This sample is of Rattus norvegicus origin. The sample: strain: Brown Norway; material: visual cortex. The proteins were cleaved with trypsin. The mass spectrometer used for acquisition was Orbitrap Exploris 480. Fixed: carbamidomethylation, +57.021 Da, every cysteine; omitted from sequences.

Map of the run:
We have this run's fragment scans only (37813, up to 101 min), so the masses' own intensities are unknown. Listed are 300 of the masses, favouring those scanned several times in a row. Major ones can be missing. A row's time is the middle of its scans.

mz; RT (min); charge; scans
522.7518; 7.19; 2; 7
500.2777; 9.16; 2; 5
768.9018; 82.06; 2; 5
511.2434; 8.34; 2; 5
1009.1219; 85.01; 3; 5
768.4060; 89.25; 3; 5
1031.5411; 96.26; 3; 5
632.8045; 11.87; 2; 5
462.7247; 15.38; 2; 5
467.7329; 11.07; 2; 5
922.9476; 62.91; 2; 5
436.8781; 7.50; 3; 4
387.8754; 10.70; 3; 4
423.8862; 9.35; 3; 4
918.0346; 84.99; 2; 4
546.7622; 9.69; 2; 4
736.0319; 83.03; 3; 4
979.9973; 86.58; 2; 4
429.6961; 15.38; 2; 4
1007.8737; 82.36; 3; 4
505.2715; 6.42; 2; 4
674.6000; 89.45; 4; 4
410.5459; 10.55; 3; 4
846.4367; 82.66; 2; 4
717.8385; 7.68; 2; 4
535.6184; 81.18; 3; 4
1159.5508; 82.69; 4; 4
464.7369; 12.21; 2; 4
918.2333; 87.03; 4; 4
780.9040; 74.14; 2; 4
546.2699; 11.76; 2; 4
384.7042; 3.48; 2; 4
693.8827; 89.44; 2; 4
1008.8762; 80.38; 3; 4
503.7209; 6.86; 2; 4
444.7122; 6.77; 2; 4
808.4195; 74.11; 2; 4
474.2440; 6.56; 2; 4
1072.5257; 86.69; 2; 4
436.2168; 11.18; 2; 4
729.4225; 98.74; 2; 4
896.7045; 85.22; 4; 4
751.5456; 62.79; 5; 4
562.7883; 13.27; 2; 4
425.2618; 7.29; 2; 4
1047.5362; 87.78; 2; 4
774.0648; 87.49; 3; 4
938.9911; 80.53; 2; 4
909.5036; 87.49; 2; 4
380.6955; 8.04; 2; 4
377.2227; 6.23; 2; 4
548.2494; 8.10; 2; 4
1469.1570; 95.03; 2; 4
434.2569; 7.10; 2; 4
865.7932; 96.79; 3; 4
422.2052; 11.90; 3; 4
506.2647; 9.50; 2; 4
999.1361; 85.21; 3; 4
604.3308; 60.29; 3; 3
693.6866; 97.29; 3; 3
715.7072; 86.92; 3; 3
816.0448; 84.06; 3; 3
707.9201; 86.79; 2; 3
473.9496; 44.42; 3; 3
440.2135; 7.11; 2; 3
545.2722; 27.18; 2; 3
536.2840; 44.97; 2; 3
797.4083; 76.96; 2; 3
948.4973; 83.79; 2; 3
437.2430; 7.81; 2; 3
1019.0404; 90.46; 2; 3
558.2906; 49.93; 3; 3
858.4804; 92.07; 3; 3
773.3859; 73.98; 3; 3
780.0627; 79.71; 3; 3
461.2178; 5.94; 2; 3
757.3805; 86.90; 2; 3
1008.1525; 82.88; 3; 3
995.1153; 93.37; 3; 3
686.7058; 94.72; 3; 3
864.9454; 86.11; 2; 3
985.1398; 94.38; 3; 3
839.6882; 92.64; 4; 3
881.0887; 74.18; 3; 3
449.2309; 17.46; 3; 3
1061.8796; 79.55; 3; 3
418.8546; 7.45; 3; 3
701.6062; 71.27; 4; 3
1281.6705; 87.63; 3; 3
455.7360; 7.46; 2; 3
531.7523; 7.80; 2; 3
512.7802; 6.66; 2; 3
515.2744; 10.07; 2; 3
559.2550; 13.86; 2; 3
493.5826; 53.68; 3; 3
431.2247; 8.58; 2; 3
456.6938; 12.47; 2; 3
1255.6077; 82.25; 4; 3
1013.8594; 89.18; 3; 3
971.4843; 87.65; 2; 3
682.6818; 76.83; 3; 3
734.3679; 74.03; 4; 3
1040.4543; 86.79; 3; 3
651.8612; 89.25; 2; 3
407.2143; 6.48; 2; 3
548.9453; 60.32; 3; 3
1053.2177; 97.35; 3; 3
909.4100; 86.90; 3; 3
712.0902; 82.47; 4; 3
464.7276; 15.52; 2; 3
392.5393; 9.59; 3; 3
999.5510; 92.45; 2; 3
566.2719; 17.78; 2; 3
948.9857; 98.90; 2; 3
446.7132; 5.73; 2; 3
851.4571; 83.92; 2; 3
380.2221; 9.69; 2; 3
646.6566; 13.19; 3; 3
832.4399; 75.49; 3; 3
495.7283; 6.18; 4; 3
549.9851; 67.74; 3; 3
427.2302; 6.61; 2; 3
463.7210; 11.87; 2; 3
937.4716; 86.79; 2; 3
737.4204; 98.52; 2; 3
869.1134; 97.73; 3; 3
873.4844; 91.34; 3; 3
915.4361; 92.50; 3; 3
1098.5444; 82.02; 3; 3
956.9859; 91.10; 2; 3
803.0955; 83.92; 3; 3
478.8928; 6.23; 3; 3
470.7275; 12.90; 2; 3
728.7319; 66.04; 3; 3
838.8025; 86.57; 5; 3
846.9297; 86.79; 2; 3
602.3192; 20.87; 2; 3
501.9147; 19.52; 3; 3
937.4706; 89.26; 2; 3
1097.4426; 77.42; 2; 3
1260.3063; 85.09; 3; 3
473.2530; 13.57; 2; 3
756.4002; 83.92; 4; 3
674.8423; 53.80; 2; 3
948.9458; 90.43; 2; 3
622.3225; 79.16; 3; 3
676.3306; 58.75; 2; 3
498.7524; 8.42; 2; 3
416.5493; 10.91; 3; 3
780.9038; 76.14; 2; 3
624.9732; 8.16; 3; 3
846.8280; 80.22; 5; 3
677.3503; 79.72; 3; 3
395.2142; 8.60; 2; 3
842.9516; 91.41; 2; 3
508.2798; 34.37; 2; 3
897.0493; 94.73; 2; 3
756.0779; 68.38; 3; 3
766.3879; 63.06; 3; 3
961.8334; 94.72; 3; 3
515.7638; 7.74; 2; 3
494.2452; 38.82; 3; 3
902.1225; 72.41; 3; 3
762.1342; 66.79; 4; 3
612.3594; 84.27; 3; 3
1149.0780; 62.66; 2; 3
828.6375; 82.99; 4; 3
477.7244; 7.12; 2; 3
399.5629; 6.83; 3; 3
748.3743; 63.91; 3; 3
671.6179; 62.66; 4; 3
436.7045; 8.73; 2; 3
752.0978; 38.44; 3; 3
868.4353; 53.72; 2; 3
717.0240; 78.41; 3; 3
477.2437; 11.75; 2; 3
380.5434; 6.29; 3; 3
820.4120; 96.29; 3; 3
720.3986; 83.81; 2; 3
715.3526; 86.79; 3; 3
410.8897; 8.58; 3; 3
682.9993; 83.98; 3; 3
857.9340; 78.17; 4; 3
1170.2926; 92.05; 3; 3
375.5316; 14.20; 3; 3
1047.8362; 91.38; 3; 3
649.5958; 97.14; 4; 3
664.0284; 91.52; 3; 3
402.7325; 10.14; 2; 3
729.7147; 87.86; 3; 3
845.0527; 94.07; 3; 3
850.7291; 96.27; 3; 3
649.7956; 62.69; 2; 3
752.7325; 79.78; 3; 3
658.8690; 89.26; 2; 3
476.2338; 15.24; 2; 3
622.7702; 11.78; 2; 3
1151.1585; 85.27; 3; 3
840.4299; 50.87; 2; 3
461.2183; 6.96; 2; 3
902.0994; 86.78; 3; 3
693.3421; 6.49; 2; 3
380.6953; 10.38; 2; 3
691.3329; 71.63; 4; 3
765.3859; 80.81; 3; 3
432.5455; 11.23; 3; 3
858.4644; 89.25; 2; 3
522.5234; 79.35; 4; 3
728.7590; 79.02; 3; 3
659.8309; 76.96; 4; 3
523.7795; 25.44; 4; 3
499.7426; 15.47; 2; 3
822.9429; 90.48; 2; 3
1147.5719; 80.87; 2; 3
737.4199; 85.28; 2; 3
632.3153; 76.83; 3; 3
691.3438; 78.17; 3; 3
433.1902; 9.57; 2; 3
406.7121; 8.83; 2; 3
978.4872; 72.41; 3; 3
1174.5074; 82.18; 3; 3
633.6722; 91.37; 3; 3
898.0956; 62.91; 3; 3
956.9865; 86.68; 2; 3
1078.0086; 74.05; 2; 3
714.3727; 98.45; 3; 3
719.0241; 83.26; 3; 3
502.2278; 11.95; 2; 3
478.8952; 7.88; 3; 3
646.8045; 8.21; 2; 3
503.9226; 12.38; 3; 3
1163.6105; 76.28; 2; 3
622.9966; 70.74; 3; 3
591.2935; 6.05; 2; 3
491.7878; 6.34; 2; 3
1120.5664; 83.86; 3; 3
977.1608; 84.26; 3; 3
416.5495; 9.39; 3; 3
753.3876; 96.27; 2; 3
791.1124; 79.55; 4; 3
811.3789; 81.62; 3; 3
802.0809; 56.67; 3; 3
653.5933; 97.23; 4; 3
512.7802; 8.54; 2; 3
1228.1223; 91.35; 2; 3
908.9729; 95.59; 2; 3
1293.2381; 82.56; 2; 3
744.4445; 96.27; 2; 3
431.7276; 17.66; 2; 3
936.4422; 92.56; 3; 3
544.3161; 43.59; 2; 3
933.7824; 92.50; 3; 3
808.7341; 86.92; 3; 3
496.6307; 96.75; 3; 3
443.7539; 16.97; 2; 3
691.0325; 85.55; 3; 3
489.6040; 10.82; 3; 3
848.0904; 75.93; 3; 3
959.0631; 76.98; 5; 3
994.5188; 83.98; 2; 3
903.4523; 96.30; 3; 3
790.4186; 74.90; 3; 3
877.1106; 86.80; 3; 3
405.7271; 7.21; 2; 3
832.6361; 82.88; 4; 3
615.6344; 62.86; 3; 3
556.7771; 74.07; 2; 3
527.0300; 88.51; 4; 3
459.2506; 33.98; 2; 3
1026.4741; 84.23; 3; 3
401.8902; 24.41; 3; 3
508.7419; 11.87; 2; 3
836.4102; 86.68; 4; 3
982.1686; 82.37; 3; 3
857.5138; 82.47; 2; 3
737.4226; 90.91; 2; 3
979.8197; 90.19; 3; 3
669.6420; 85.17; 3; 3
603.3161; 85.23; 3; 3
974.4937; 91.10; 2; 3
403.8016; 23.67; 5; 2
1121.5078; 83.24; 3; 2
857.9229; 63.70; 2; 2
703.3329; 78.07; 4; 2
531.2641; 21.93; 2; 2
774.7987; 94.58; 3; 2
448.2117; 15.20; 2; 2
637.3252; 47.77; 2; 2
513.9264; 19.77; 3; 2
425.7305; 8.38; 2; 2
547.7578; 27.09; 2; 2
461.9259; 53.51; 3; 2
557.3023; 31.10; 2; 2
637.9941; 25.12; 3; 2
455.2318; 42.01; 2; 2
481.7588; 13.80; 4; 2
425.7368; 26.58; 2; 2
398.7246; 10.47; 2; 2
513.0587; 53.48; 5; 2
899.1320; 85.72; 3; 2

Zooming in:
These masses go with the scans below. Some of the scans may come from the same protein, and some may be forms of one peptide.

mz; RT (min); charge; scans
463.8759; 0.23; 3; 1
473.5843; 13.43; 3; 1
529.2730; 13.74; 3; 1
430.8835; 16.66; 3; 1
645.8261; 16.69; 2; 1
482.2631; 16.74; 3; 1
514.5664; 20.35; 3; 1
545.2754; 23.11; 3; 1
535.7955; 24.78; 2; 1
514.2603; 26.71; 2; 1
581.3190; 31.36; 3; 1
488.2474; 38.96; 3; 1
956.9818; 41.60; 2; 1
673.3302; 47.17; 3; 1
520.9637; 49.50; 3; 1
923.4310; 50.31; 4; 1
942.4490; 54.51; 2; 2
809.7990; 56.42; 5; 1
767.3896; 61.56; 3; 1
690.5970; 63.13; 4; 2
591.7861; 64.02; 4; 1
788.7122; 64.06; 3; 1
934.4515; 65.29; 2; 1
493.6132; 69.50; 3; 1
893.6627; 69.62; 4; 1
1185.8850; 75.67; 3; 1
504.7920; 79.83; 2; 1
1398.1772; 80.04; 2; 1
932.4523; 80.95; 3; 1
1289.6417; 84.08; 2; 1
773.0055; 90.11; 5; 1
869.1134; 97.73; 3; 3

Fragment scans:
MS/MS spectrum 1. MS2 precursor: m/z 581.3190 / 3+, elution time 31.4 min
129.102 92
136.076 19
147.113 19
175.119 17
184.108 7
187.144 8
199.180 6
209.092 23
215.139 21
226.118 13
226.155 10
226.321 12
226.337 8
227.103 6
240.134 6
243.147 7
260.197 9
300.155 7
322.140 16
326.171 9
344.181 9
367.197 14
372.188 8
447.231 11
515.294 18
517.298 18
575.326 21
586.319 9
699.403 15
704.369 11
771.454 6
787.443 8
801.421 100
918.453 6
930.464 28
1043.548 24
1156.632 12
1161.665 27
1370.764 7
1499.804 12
ID: NKETLIIEPEKNASR (near certain)
Fragment ions:
ion	m/z
y1	175.119
internal TL-CO	187.144
internal EP-H2O	209.092
internal TL	215.139
b2-NH3	226.118
internal EP	227.103
b2	243.147
internal ETL-H2O	326.171
internal ETL	344.181
b3	372.188
y4	447.231
y5	575.326
b5	586.319
b6	699.403
y6	704.369
y7	801.421
y8	930.464
y9	1043.548
y10	1156.632
y12	1370.764
y13	1499.804

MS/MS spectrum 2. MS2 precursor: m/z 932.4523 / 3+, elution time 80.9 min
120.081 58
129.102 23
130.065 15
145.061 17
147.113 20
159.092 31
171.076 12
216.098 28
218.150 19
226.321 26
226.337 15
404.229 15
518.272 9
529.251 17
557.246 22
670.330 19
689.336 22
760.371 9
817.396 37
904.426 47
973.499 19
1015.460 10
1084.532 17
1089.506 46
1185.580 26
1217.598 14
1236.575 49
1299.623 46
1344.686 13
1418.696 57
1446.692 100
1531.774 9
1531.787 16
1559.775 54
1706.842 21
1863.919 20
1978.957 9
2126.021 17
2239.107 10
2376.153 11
ID: SGAFGHLFRPDNFIFGQSGAGNNWAK (near certain)
Fragment ions:
ion	m/z
imm F	120.081
y1-H2O	129.102
b2	145.061
y1	147.113
imm W	159.092
b3	216.098
y2	218.150
y3	404.229
y4	518.272
a6	529.251
b6	557.246
b7	670.330
y6	689.336
y7	760.371
b8	817.396
y9	904.426
b9	973.499
y10-NH3	1015.460
y11	1089.506
b11	1185.580
y12	1236.575
b12	1299.623
a13	1418.696
b13	1446.692
a14	1531.774
b14	1559.775
b15	1706.842
b18	1978.957
y19	2126.021
y20	2239.107
y21	2376.153

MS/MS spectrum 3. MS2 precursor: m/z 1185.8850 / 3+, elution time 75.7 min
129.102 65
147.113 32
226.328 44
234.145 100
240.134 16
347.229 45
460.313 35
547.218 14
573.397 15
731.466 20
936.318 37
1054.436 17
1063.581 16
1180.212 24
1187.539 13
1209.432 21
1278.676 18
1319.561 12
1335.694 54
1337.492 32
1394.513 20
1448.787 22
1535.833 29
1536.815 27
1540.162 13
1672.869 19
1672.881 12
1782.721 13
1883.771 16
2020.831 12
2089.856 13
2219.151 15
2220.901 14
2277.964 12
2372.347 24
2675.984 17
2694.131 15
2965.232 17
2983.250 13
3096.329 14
ID: KECENCDCLQGFQLTHSLGGGTGSGMGTLLISK (near certain)
Fragment ions:
ion	m/z
y1-H2O	129.102
y1	147.113
y2	234.145
b2-H2O	240.134
y3	347.229
y4	460.313
b4	547.218
y5	573.397
y7	731.466
b7	936.318
b17²⁺	1054.436
y11	1063.581
prec-NH3³⁺	1180.212
b9	1209.432
y14	1278.676
y15	1335.694
b10	1337.492
b11	1394.513
y16	1448.787
b29-NH3²⁺	1540.162
y18	1672.869
b14	1782.721
b15	1883.771
b16	2020.831
b17-H2O	2089.856
y23	2219.151
b19	2277.964
b25	2694.131
b28-H2O	2965.232
b28	2983.250
b29	3096.329

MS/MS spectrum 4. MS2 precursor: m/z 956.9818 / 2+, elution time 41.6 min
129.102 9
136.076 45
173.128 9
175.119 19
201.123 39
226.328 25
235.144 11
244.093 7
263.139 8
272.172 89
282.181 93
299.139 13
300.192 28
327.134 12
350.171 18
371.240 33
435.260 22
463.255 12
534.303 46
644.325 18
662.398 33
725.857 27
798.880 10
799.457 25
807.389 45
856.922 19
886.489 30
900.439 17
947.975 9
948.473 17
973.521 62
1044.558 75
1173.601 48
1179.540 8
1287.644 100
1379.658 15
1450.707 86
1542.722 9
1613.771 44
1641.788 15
ID: ISVYYNEASSHKYVPR (near certain)
Fragment ions:
ion	m/z
imm Y	136.076
a2	173.128
y1	175.119
b2	201.123
internal VY-CO	235.144
internal NE	244.093
internal VY	263.139
y2	272.172
b3-H2O	282.181
internal YY-CO	299.139
b3	300.192
internal YY	327.134
internal SVY	350.171
y3	371.240
a4	435.260
b4	463.255
y4	534.303
y11²⁺	644.325
y5	662.398
y12²⁺	725.857
y13-NH3²⁺	798.880
y6	799.457
y13²⁺	807.389
y14²⁺	856.922
y7	886.489
y15²⁺	900.439
prec-H2O²⁺	947.975
prec-NH3²⁺	948.473
y8	973.521
y9	1044.558
y10	1173.601
y11	1287.644
b12	1379.658
y12	1450.707
b13	1542.722
y13	1613.771
b14	1641.788

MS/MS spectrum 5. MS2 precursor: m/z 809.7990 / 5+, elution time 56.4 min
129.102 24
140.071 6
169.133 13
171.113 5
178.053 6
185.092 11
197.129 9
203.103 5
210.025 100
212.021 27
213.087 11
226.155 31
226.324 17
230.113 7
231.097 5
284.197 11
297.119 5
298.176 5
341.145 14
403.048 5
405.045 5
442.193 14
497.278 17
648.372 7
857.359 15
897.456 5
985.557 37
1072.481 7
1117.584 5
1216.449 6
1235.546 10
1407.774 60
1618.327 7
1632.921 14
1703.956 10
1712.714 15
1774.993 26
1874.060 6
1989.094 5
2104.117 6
ID: ETQTPVTAQPKEDEEEEDDVAAPKPPVEPEEEKILK (very likely)
Fragment ions:
ion	m/z
y1-H2O	129.102
a2	203.103
b2-H2O	213.087
b2	231.097
internal TPV	298.176
b3-H2O	341.145
b4-H2O	442.193
internal PKPPVE	648.372
y8	985.557
y12	1407.774
y14	1632.921
y15	1703.956
y16	1774.993
y17	1874.060
y18	1989.094
y19	2104.117

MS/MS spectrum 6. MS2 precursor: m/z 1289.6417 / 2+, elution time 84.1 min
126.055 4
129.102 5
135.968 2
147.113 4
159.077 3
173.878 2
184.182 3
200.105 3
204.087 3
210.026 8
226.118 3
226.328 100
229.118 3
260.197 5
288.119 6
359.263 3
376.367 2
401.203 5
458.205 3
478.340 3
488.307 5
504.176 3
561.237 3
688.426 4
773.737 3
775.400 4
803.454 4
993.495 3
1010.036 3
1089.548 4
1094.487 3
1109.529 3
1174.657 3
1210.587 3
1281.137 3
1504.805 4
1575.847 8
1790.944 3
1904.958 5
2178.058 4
ID: ASEICLDDVATTEKELDTVEVLK (near certain)
Fragment ions:
ion	m/z
y1-H2O	129.102
y1	147.113
b2	159.077
y2	260.197
b3	288.119
y3	359.263
b4	401.203
y4	488.307
internal CLDD	504.176
b5	561.237
y6	688.426
y7	803.454
y19²⁺	1089.548
y21²⁺	1210.587
prec-NH3²⁺	1281.137
y13	1504.805
y14	1575.847
y17	1904.958
y19	2178.058

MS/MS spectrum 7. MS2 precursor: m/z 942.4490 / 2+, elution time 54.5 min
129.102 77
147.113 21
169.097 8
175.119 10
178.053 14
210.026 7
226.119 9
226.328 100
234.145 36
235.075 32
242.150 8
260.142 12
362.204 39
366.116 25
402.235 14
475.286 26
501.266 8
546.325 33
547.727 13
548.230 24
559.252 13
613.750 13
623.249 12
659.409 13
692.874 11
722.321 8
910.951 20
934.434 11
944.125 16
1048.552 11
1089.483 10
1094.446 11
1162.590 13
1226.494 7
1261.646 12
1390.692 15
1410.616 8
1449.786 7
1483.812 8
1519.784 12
ID: M(+15.99)SMKEVDEQMLAIQSK (near certain)
Fragment ions:
ion	m/z
y1-H2O	129.102
y1	147.113
y2	234.145
b2	235.075
internal IQ	242.150
internal MK	260.142
y3	362.204
b3	366.116
y4	475.286
y5	546.325
b9²⁺	547.727
b5-CH4SO	559.252
b5	623.249
y6	659.409
b6	722.321
b9	1094.446
y11	1261.646
y12	1390.692

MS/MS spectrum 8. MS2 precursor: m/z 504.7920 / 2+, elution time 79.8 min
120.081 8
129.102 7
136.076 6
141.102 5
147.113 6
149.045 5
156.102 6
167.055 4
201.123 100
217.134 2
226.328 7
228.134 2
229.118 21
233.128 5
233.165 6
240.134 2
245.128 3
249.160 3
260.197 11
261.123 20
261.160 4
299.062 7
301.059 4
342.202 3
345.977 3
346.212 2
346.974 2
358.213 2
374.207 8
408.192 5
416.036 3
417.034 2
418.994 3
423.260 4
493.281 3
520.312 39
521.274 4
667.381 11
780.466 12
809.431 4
ID: DILFPYIK (near certain)
Fragment ions:
ion	m/z
imm F	120.081
y1-H2O	129.102
imm Y	136.076
y1	147.113
a2	201.123
internal FP-CO	217.134
b2	229.118
internal PY-CO	233.128
internal LF-CO	233.165
internal FP	245.128
y2	260.197
internal PY	261.123
internal LF	261.160
b3	342.202
internal LFP	358.213
internal PYI	374.207
internal FPY	408.192
y3	423.260
y4	520.312
internal LFPY	521.274
y5	667.381
y6	780.466

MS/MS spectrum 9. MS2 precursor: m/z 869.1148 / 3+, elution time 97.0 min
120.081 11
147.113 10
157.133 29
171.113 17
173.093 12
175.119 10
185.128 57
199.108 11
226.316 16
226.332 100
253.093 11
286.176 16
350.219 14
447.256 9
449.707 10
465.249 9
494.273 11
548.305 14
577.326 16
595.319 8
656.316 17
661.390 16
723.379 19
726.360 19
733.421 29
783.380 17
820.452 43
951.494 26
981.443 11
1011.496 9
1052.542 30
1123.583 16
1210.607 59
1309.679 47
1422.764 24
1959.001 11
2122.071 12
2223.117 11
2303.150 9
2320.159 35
ID: LATPTYGDLNHLVSATMSGVTTSLR (near certain)
Fragment ions:
ion	m/z
a2	157.133
internal TP-CO	171.113
internal AT	173.093
y1	175.119
b2	185.128
internal TP	199.108
b3	286.176
internal HLV	350.219
y5	577.326
y7	733.421
y8	820.452
y9	951.494
y10	1052.542
y11	1123.583
y12	1210.607
y13	1309.679
y14	1422.764
y19	1959.001
y20	2122.071
y21	2223.117
y22-NH3	2303.150
y22	2320.159

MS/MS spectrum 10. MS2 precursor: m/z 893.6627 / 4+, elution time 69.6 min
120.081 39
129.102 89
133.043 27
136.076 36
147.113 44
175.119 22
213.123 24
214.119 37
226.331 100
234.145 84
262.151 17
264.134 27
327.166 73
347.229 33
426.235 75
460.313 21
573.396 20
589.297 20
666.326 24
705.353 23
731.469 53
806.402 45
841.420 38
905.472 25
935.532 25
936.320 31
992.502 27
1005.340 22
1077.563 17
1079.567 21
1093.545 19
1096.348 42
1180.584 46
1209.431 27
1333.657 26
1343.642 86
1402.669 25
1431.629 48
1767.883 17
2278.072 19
Compared with scan 3, this peptide measures about 15.99 Da heavier. Shared peaks include scan 3's b7, b9, y1, y2, y3, y4, y5 and y7. Moved by the same mass: scan 3's y11 to 1079.567.
ID: KECENCDCLQGFQLTHSLGGGTGSGM(+15.99)GTLLISK (very likely)
Fragment ions:
ion	m/z
imm F	120.081
y1-H2O	129.102
imm C(cam)	133.043
y1	147.113
y2	234.145
y3	347.229
y4	460.313
y5	573.396
y7	731.469
y9	935.532
b7	936.320
y11	1079.567
b8	1096.348
b9	1209.431

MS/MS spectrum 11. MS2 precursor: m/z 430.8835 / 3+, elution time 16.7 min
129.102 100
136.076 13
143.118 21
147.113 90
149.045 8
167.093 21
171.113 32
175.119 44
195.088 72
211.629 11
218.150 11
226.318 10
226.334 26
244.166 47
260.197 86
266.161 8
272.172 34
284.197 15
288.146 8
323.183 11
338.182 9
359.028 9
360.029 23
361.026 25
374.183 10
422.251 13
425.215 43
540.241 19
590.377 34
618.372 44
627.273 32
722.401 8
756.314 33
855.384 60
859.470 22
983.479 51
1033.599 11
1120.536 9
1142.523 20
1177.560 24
ID: IGHKVESDSYR (very likely)
Fragment ions:
ion	m/z
imm Y	136.076
a2	143.118
b2	171.113
y1	175.119
internal GHK	323.183
y2	338.182
y9³⁺	374.183
internal GHKV	422.251
y3	425.215
y4	540.241
y5	627.273
y6	756.314
y7	855.384
y8	983.479
y9	1120.536
y10	1177.560

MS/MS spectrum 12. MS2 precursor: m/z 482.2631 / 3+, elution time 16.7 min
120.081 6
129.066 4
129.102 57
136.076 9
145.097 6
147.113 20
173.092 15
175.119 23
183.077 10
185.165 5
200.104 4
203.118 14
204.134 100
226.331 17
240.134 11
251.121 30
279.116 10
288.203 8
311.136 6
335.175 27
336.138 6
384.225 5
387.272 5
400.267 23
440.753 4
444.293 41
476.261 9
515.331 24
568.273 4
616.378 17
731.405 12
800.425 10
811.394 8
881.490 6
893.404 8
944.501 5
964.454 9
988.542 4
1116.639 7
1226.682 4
ID: EAQKEKDTAGVIR (near certain)
Fragment ions:
ion	m/z
a2	173.092
y1	175.119
b2-H2O	183.077
y2	288.203
b3-H2O	311.136
y3	387.272
y4	444.293
prec-H2O³⁺	476.261
y5	515.331
b5-H2O	568.273
y6	616.378
y7	731.405
b7-H2O	811.394
y9	988.542
y10	1116.639
y11-H2O	1226.682

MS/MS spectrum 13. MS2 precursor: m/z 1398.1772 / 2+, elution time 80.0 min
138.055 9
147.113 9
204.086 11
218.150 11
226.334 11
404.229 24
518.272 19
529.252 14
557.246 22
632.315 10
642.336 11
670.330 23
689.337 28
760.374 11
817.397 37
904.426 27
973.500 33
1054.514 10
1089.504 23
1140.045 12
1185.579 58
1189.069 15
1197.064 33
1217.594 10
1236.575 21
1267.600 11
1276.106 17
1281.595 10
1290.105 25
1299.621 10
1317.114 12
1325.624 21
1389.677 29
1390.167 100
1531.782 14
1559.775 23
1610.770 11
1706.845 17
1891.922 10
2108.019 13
The same neutral mass as scan 2, in a different charge state. Shared peaks include that scan's y2, y3, y4, y6, y7, y9, y11 and y12.
ID: SGAFGHLFRPDNFIFGQSGAGNNWAK (near certain)
Fragment ions:
ion	m/z
y1	147.113
y2	218.150
y3	404.229
y4	518.272
a6	529.252
b6	557.246
y5	632.315
a7	642.336
b7	670.330
y6	689.337
y7	760.374
b8	817.397
y9	904.426
b9	973.500
y19-H2O²⁺	1054.514
y11	1089.504
b11	1185.579
y12	1236.575
b12	1299.621
a14	1531.782
b14	1559.775
y15	1610.770
b15	1706.845
b17	1891.922
y19-H2O	2108.019

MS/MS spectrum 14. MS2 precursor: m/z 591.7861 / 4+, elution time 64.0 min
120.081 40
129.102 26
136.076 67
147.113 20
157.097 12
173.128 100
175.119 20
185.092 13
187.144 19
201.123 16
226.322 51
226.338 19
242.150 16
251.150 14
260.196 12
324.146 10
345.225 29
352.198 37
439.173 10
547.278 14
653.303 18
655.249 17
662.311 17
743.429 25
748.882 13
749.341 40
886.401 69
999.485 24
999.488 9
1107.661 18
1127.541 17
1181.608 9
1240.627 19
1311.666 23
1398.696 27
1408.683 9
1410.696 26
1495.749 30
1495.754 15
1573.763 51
ID: TLHWDTDPSALQLHSDSDLGR (near certain)
Fragment ions:
ion	m/z
y1	175.119
a2	187.144
y3	345.225
b3	352.198
internal HWD	439.173
y5	547.278
b5	653.303
y6	662.311
y7	749.341
y8	886.401
y9	999.485
y10	1127.541
y11	1240.627
y12	1311.666
y13	1398.696
y14	1495.749

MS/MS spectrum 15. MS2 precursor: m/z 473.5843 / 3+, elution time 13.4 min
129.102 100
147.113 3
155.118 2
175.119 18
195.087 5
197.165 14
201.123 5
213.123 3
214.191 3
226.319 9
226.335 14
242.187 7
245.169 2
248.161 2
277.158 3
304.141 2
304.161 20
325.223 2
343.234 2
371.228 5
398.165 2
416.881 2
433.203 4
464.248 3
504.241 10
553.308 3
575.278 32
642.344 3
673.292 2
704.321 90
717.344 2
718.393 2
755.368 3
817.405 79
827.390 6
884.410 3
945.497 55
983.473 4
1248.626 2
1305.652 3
Against scan 11, the neutral mass is about 128.10 Da heavier. Moved by the same mass: scan 11's y3 to 553.308 (y4 here), y5 to 755.368 (y6 here), y6 to 884.410 (y7 here), y7 to 983.473 (y8 here), y9 to 1248.626 (y10 here).
ID: IGHKVESDSYRK (very likely)
Fragment ions:
ion	m/z
y1-H2O	129.102
y1	147.113
y4²⁺	277.158
y10³⁺	416.881
y4	553.308
y6	755.368
y7	884.410
y8	983.473
y10	1248.626
y11	1305.652
Likely interfering peptide: KLEAAEER, charge 2, m/z 473.25; its peaks: y1 175.119, b2 242.187, y2 304.161, b3 371.228, y3 433.203, y4 504.241, y5 575.278, b6 642.344, y6 704.321, y7 817.405

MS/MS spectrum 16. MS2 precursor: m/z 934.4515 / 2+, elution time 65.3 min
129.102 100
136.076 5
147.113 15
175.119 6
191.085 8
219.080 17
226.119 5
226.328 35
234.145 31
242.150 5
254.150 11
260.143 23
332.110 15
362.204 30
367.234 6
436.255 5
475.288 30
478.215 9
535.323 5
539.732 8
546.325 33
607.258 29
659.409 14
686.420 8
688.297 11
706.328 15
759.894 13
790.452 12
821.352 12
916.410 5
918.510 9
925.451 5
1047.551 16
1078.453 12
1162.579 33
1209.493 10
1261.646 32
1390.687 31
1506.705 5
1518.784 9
Compared with scan 7, the neutral mass is about 15.99 Da lighter. Recurring here: that scan's y1, y2, y3, y4, y5, y6, y11 and y12. Moved by the same mass, divided by the ion's charge: scan 7's b2 to 219.080, b5 to 607.258, b6 to 706.328, b9 to 1078.453, b9²⁺ to 539.732.
ID: MSMKEVDEQMLAIQSK (near certain)
Fragment ions:
ion	m/z
y1-H2O	129.102
y1	147.113
a2	191.085
b2	219.080
y2	234.145
internal IQ	242.150
internal MK	260.143
b3-H2O	332.110
y3	362.204
y4	475.288
b4	478.215
b9²⁺	539.732
y5	546.325
b5	607.258
y6	659.409
b6	706.328
y13²⁺	759.894
y7	790.452
b7	821.352
y8	918.510
prec-H2O²⁺	925.451
y9	1047.551
b9	1078.453
y10	1162.579
b10	1209.493
y11	1261.646
y12	1390.687
b13	1506.705
y13	1518.784

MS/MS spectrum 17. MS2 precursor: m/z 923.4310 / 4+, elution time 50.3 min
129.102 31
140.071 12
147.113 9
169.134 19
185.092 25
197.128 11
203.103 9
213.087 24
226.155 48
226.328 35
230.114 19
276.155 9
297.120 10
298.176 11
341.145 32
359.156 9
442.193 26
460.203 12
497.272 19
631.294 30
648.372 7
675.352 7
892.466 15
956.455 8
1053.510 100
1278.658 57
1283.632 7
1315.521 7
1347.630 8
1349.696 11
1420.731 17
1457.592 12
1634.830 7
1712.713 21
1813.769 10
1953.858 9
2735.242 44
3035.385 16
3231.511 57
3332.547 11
Compared with scan 5, the neutral mass is about 354.26 Da lighter. Moved by the same mass: that scan's y8 to 631.294 (y5 here), y14 to 1278.658 (y11 here), y15 to 1349.696 (y12 here), y16 to 1420.731 (y13 here), y18 to 1634.830 (y15 here).
ID: ETQTPVTAQPKEDEEEEDDVAAPKPPVEPEEEK (very likely)
Fragment ions:
ion	m/z
y1-H2O	129.102
y1	147.113
internal PV-CO	169.134
internal PV	197.128
y3²⁺	203.103
b2-H2O	213.087
internal PK	226.155
internal TQ	230.114
y2	276.155
internal TPV	298.176
b3-H2O	341.145
b3	359.156
b4-H2O	442.193
b4	460.203
internal PVTAQ	497.272
y5	631.294
internal PKPPVE	648.372
y12²⁺	675.352
y11	1278.658
y12	1349.696
y13	1420.731
y15	1634.830
b25	2735.242
y27	3035.385
y29	3231.511
y30	3332.547

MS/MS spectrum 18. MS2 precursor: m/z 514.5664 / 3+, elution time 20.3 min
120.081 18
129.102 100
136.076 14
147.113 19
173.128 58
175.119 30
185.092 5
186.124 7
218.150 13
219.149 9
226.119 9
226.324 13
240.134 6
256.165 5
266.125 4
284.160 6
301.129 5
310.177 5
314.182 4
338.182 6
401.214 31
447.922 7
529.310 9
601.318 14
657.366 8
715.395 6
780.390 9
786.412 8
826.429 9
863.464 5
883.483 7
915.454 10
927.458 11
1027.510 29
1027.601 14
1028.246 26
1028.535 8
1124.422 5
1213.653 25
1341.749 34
ID: SLHQVEMSHCDAK (very likely)
Fragment ions:
ion	m/z
y1-H2O	129.102
y1	147.113
a2	173.128
y2	218.150
b3	338.182
Likely interfering peptide: SLKGKLEEQKPER, charge 3, m/z 514.63; its peaks: y1 175.119, y3 401.214, y4 529.310, y5 657.366, y6 786.412, y7 915.454, y8 1028.535, y10 1213.653, y11 1341.749

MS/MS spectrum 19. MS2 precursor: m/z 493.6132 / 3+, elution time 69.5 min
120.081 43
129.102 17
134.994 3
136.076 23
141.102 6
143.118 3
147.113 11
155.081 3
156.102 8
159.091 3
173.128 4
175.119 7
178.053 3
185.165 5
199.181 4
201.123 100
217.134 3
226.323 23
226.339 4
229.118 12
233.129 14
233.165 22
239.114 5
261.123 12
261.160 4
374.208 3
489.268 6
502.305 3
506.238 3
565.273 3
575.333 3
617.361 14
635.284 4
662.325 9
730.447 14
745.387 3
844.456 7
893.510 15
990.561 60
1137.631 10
Compared with scan 8, this peptide measures about 470.25 Da heavier. The peaks in common include that scan's b2 and y1. Shifted by that mass: that scan's y2 to 730.447 (y6 here), y3 to 893.510 (y7 here), y5 to 1137.631 (y9 here).
ID: DILFPYIKENVK (near certain)
Fragment ions:
ion	m/z
imm F	120.081
y1-H2O	129.102
imm Y	136.076
y1	147.113
a2	201.123
b2	229.118
internal PY-CO	233.129
internal LF-CO	233.165
internal PY	261.123
internal LF	261.160
internal PYI	374.208
b4	489.268
internal PYIK	502.305
y5	617.361
y6	730.447
internal PYIKEN	745.387
b7-H2O	844.456
y7	893.510
b8	990.561
y9	1137.631

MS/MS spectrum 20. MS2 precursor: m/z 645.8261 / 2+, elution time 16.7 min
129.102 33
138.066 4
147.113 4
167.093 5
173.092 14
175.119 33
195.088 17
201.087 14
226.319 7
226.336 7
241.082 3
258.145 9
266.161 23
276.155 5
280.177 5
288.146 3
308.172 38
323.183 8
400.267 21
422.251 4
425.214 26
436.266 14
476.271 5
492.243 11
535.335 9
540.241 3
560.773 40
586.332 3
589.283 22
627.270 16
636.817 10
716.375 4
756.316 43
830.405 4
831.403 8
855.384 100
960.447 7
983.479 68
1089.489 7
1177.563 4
The same neutral mass as scan 11, in a different charge state and at about the same time. The peaks in common include that scan's y1, y3, y4, y5, y6, y7, y8 and y10.
ID: IGHKVESDSYR (near certain)
Fragment ions:
ion	m/z
internal GH-CO	167.093
y1	175.119
internal GH	195.088
internal HK	266.161
a3	280.177
b3	308.172
internal GHK	323.183
internal GHKV	422.251
y3	425.214
b4	436.266
y8²⁺	492.243
b5	535.335
y4	540.241
y9²⁺	560.773
y10²⁺	589.283
y5	627.270
prec-H2O²⁺	636.817
y6	756.316
y7	855.384
y8	983.479
y10	1177.563

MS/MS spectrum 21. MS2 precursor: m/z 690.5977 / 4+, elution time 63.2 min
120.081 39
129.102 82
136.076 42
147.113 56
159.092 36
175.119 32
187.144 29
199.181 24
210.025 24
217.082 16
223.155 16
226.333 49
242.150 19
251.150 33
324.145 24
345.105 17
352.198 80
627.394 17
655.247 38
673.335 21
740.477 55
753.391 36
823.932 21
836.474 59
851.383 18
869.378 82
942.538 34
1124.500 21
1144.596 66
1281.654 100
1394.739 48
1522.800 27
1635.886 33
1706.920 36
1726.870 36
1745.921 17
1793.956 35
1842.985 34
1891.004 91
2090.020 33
Against scan 14, this peptide measures about 395.25 Da heavier. The peaks in common include scan 14's b3. Shifted by that mass: that scan's y3 to 740.477 (y7 here), y5 to 942.538 (y9 here), y7 to 1144.596 (y11 here), y8 to 1281.654 (y12 here), y9 to 1394.739 (y13 here).
ID: TLHWDTDPSALQLHSDSDLGRGPIK (near certain)
Fragment ions:
ion	m/z
y1-H2O	129.102
y1	147.113
imm W	159.092
a2	187.144
internal DT	217.082
internal LH-CO	223.155
internal LQ	242.150
internal LH	251.150
internal HW	324.145
b3	352.198
y6	627.394
y7	740.477
y14-NH3²⁺	753.391
b7	869.378
y9	942.538
b10	1124.500
y11	1144.596
y12	1281.654
y13	1394.739
y14	1522.800
y15	1635.886
y16	1706.920
y17	1793.956
y18	1891.004

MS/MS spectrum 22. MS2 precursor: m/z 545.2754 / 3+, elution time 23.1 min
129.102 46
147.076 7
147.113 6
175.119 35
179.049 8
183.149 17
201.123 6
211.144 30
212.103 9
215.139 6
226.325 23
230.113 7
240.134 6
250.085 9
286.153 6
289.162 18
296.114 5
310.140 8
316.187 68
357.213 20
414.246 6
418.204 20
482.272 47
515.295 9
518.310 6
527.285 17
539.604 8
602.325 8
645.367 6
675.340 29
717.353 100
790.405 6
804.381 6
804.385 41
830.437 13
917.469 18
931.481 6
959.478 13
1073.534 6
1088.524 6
ID: RLGSTSDIEEKENR (very likely) / RLSGTSDIEEKENR (long shot)
The fragments do not clearly separate these candidates.
Fragment ions for the leading candidate:
ion	m/z
y1	175.119
y2	289.162
b4	414.246
y3	418.204
b5	515.295
prec-NH3³⁺	539.604
b6	602.325
y5	675.340
b7	717.353
y6	804.385
b8	830.437
y7	917.469
a9	931.481
b9	959.478
b10	1088.524

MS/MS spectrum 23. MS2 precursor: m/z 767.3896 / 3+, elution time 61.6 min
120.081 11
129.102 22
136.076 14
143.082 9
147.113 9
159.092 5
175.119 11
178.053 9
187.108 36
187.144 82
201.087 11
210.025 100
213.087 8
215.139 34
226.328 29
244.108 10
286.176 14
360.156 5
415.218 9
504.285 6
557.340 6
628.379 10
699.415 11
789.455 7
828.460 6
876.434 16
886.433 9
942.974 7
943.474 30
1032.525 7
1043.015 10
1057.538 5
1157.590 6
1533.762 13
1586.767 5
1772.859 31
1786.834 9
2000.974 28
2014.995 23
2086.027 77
ID: TLAEINASRADAEEEAATRIPA at M+1 (near certain)
Fragment ions:
ion	m/z
y2	187.108
a2	187.144
b2	215.139
b3	286.176
b4	415.218
y5	557.340
y6	628.379
y7	699.415
y8	828.460
y17²⁺	886.433
y18²⁺	942.974
y18²⁺ 13C	943.474
y20²⁺	1043.015
y11	1157.590
y15	1586.767

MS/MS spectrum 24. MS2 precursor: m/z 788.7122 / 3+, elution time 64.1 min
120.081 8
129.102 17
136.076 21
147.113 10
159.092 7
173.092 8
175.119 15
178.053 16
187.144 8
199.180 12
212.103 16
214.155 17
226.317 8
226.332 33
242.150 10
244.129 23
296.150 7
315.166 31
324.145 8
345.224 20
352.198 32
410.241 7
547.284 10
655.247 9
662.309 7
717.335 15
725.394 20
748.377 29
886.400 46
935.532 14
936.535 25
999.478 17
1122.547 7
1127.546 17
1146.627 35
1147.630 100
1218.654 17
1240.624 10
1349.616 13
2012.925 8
Same neutral mass as scan 14, in a different charge state and at about the same time. The peaks in common include that scan's y1, y3, y5, y6, y8, y9, y10 and y11.
ID: TLHWDTDPSALQLHSDSDLGR (near certain)
Fragment ions:
ion	m/z
imm W	159.092
y1	175.119
a2	187.144
y3	345.224
b3	352.198
y5	547.284
y6	662.309
y19³⁺	717.335
y14²⁺	748.377
y8	886.400
y9	999.478
y10	1127.546
y11	1240.624
y18	2012.925

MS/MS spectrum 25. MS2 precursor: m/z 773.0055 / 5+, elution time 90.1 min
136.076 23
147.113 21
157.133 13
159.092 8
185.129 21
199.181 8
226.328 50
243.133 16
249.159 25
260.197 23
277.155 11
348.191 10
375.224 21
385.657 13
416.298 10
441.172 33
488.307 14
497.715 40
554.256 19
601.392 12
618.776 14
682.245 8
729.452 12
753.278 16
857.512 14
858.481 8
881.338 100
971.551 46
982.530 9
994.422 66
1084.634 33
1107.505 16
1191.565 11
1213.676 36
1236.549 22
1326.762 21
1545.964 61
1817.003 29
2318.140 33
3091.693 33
ID: LATPTYGDLNHLVSATM(+15.99)SGVTTSLRFPGQLNADLRK (toss-up)
Fragment ions:
ion	m/z
imm Y	136.076
y1	147.113
a2	157.133
b2	185.129
y3	416.298
y15²⁺	858.481
y16	1817.003

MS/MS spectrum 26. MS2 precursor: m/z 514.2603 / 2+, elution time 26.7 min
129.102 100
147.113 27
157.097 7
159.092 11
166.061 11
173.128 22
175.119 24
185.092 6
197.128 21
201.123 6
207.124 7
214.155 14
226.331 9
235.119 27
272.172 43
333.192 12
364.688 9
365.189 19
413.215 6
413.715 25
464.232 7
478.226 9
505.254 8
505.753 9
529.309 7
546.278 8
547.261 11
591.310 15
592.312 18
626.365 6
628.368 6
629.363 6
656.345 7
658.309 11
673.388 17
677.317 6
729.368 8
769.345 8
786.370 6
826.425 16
ID: QLQGHMWK (near certain)
Fragment ions:
ion	m/z
y1-H2O	129.102
y1	147.113
imm W	159.092
a2	214.155
y2	333.192
y3	464.232
prec-H2O²⁺	505.254
prec-NH3²⁺	505.753
b5-H2O	546.278
b5-NH3	547.261
y5	658.309
b6-H2O	677.317
y6-NH3	769.345
y6	786.370

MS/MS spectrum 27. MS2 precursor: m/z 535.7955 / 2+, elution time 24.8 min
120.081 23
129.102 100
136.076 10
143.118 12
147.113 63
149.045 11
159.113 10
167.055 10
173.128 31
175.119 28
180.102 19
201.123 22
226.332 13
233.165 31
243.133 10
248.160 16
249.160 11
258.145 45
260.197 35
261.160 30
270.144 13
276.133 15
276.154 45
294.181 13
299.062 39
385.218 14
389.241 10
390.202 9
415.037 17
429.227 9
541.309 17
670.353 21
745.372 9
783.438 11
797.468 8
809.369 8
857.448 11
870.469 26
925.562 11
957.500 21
ID: LSSLEGVHTK (near certain)
Fragment ions:
ion	m/z
y1-H2O	129.102
y1	147.113
a2	173.128
b2	201.123
y2	248.160
b3-H2O	270.144
y3	385.218
y5	541.309
y6	670.353
y7	783.438
y8	870.469
y9	957.500

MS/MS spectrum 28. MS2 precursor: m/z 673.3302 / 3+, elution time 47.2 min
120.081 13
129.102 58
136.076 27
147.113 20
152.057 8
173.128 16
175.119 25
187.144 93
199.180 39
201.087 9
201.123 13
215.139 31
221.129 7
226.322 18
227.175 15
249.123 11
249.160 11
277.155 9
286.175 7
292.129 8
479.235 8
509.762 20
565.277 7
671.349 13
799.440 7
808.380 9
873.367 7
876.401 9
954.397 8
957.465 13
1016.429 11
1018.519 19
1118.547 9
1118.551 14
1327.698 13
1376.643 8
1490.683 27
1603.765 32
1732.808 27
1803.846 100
ID: TLAEINASRADAEEEAATR (very likely)
Fragment ions:
ion	m/z
y1	175.119
a2	187.144
internal AE	201.087
b2	215.139
b3	286.175
y8	876.401
y13	1376.643
y14	1490.683
y15	1603.765
y16	1732.808
y17	1803.846

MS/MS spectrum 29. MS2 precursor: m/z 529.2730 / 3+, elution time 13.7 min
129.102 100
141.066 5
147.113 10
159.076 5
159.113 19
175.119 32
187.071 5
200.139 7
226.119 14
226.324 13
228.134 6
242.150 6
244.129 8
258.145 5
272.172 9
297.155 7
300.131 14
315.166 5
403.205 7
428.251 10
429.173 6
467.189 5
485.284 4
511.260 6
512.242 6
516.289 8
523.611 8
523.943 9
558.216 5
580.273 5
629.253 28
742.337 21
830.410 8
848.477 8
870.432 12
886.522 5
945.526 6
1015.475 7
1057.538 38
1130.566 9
ID: not identified

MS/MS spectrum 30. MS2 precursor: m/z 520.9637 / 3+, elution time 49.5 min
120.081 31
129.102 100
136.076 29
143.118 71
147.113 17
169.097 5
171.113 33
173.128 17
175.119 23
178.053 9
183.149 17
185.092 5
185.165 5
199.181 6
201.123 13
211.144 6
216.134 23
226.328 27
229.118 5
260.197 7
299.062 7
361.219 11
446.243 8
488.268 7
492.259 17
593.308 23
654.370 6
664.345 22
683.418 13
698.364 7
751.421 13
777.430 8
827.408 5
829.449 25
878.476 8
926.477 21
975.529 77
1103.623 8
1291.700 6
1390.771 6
ID: GLVTSKPTLATMSVR (near certain)
Fragment ions:
ion	m/z
a2	143.118
b2	171.113
internal VT-CO	173.128
y1	175.119
internal VT	201.123
internal SK	216.134
y3	361.219
y9²⁺	488.268
y4	492.259
y5	593.308
y6	664.345
y7	777.430
y8	878.476
y9	975.529
y10	1103.623
y12	1291.700
y13	1390.771

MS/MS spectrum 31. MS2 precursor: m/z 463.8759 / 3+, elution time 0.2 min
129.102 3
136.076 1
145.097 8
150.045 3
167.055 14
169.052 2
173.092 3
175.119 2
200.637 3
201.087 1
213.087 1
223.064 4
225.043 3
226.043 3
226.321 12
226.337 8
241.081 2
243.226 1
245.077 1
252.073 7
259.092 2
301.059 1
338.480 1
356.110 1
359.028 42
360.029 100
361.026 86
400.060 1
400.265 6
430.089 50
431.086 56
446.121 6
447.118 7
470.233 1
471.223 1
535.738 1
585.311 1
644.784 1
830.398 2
ID: TAEEEDEADPKR (very likely)
Fragment ions:
ion	m/z
a2	145.097
b2	173.092
y1	175.119
y3²⁺	200.637
y3	400.265
y8-H2O²⁺	471.223
y9-H2O²⁺	535.738
y11²⁺	644.784
y7	830.398

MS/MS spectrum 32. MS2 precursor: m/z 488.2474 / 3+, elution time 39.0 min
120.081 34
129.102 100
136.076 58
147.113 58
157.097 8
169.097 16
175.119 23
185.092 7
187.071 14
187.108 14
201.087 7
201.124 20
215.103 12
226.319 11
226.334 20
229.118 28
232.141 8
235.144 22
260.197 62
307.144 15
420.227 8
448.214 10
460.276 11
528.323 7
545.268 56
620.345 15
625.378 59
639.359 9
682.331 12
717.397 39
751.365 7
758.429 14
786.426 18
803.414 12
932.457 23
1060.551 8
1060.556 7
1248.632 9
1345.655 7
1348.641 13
ID: VDSTKEDDLAELK (near certain)
Fragment ions:
ion	m/z
y1-H2O	129.102
y1	147.113
a2	187.108
b2	215.103
y2	260.197
y4	460.276
y12²⁺	682.331
y7	803.414
y8	932.457
y9	1060.551
y11	1248.632
y12-H2O	1345.655

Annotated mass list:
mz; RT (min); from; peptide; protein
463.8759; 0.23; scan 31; TAEEEDEADPKR; Ptms
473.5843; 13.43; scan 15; IGHKVESDSYRK; Enoph1
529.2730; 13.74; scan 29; no label; -
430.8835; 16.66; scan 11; IGHKVESDSYR; Enoph1
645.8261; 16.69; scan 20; IGHKVESDSYR; Enoph1
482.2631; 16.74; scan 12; EAQKEKDTAGVIR; Ppp1r12a
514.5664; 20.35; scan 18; SLHQVEMSHCDAK; Nisch
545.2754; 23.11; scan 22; RLGSTSDIEEKENR; Ppp1r12a
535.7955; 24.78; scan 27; LSSLEGVHTK; Nisch
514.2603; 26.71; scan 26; QLQGHMWK; Enoph1
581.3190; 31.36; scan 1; NKETLIIEPEKNASR; Ppp1r12a
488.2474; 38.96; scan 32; VDSTKEDDLAELK; Rap1gds1
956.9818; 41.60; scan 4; ISVYYNEASSHKYVPR; Tubb3
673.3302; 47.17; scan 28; TLAEINASRADAEEEAATR; Dync1i2
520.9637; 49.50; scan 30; GLVTSKPTLATMSVR; Nisch
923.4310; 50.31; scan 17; ETQTPVTAQPKEDEEEEDDVAAPKPPVEPEEEK; Dync1i2
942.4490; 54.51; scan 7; M(+15.99)SMKEVDEQMLAIQSK; Tubb3
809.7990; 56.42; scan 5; ETQTPVTAQPKEDEEEEDDVAAPKPPVEPEEEKILK; Dync1i2
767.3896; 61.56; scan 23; TLAEINASRADAEEEAATRIPA at M+1; Dync1i2
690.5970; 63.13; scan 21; TLHWDTDPSALQLHSDSDLGRGPIK; Dync1i2
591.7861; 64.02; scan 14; TLHWDTDPSALQLHSDSDLGR; Dync1i2
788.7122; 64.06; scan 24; TLHWDTDPSALQLHSDSDLGR; Dync1i2
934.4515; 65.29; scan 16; MSMKEVDEQMLAIQSK; Tubb3
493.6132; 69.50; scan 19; DILFPYIKENVK; Enoph1
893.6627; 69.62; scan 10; KECENCDCLQGFQLTHSLGGGTGSGM(+15.99)GTLLISK; Tubb3
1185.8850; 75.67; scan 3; KECENCDCLQGFQLTHSLGGGTGSGMGTLLISK; Tubb3
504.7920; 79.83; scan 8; DILFPYIK; Enoph1
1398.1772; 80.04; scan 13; SGAFGHLFRPDNFIFGQSGAGNNWAK; Tubb3
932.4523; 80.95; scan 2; SGAFGHLFRPDNFIFGQSGAGNNWAK; Tubb3
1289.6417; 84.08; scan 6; ASEICLDDVATTEKELDTVEVLK; Nisch
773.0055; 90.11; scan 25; LATPTYGDLNHLVSATM(+15.99)SGVTTSLRFPGQLNADLRK (uncertain); Tubb3, if the peptide is right
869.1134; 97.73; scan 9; LATPTYGDLNHLVSATMSGVTTSLR; Tubb3

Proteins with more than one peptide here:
- Scans 1, 12 and 22: 3 peptides of Protein phosphatase 1 regulatory subunit 12A (Ppp1r12a, Q10728). These scans cover residues 319-333, 457-469 and 504-517 of its 1032 residues.
- Scans 2, 3, 4, 7, 9, 10, 13 and 16: 5 peptides of Tubulin beta-3 chain (Tubb3, Q4QRB4). These scans cover residues 47-62, 78-103, 122-154, 217-241 and 321-336 of its 450 residues. Scan 25 may belong here too.
- Scans 5, 14, 17, 21, 23, 24 and 28: 6 peptides of Cytoplasmic dynein 1 intermediate chain 2 (Dync1i2, Q62871). These scans cover residues 113-137, 159-194 and 617-638 of its 638 residues.
- Scans 6, 18, 27 and 30: 4 peptides of Nischarin (Nisch, Q4G017). These scans cover residues 219-231, 235-249, 345-354 and 433-455 of its 1502 residues.
- Scans 8, 11, 15, 19, 20 and 26: 5 peptides of Enolase-phosphatase E1 (Enoph1, Q5PPH0). These scans cover residues 29-40, 109-116 and 181-192 of its 261 residues.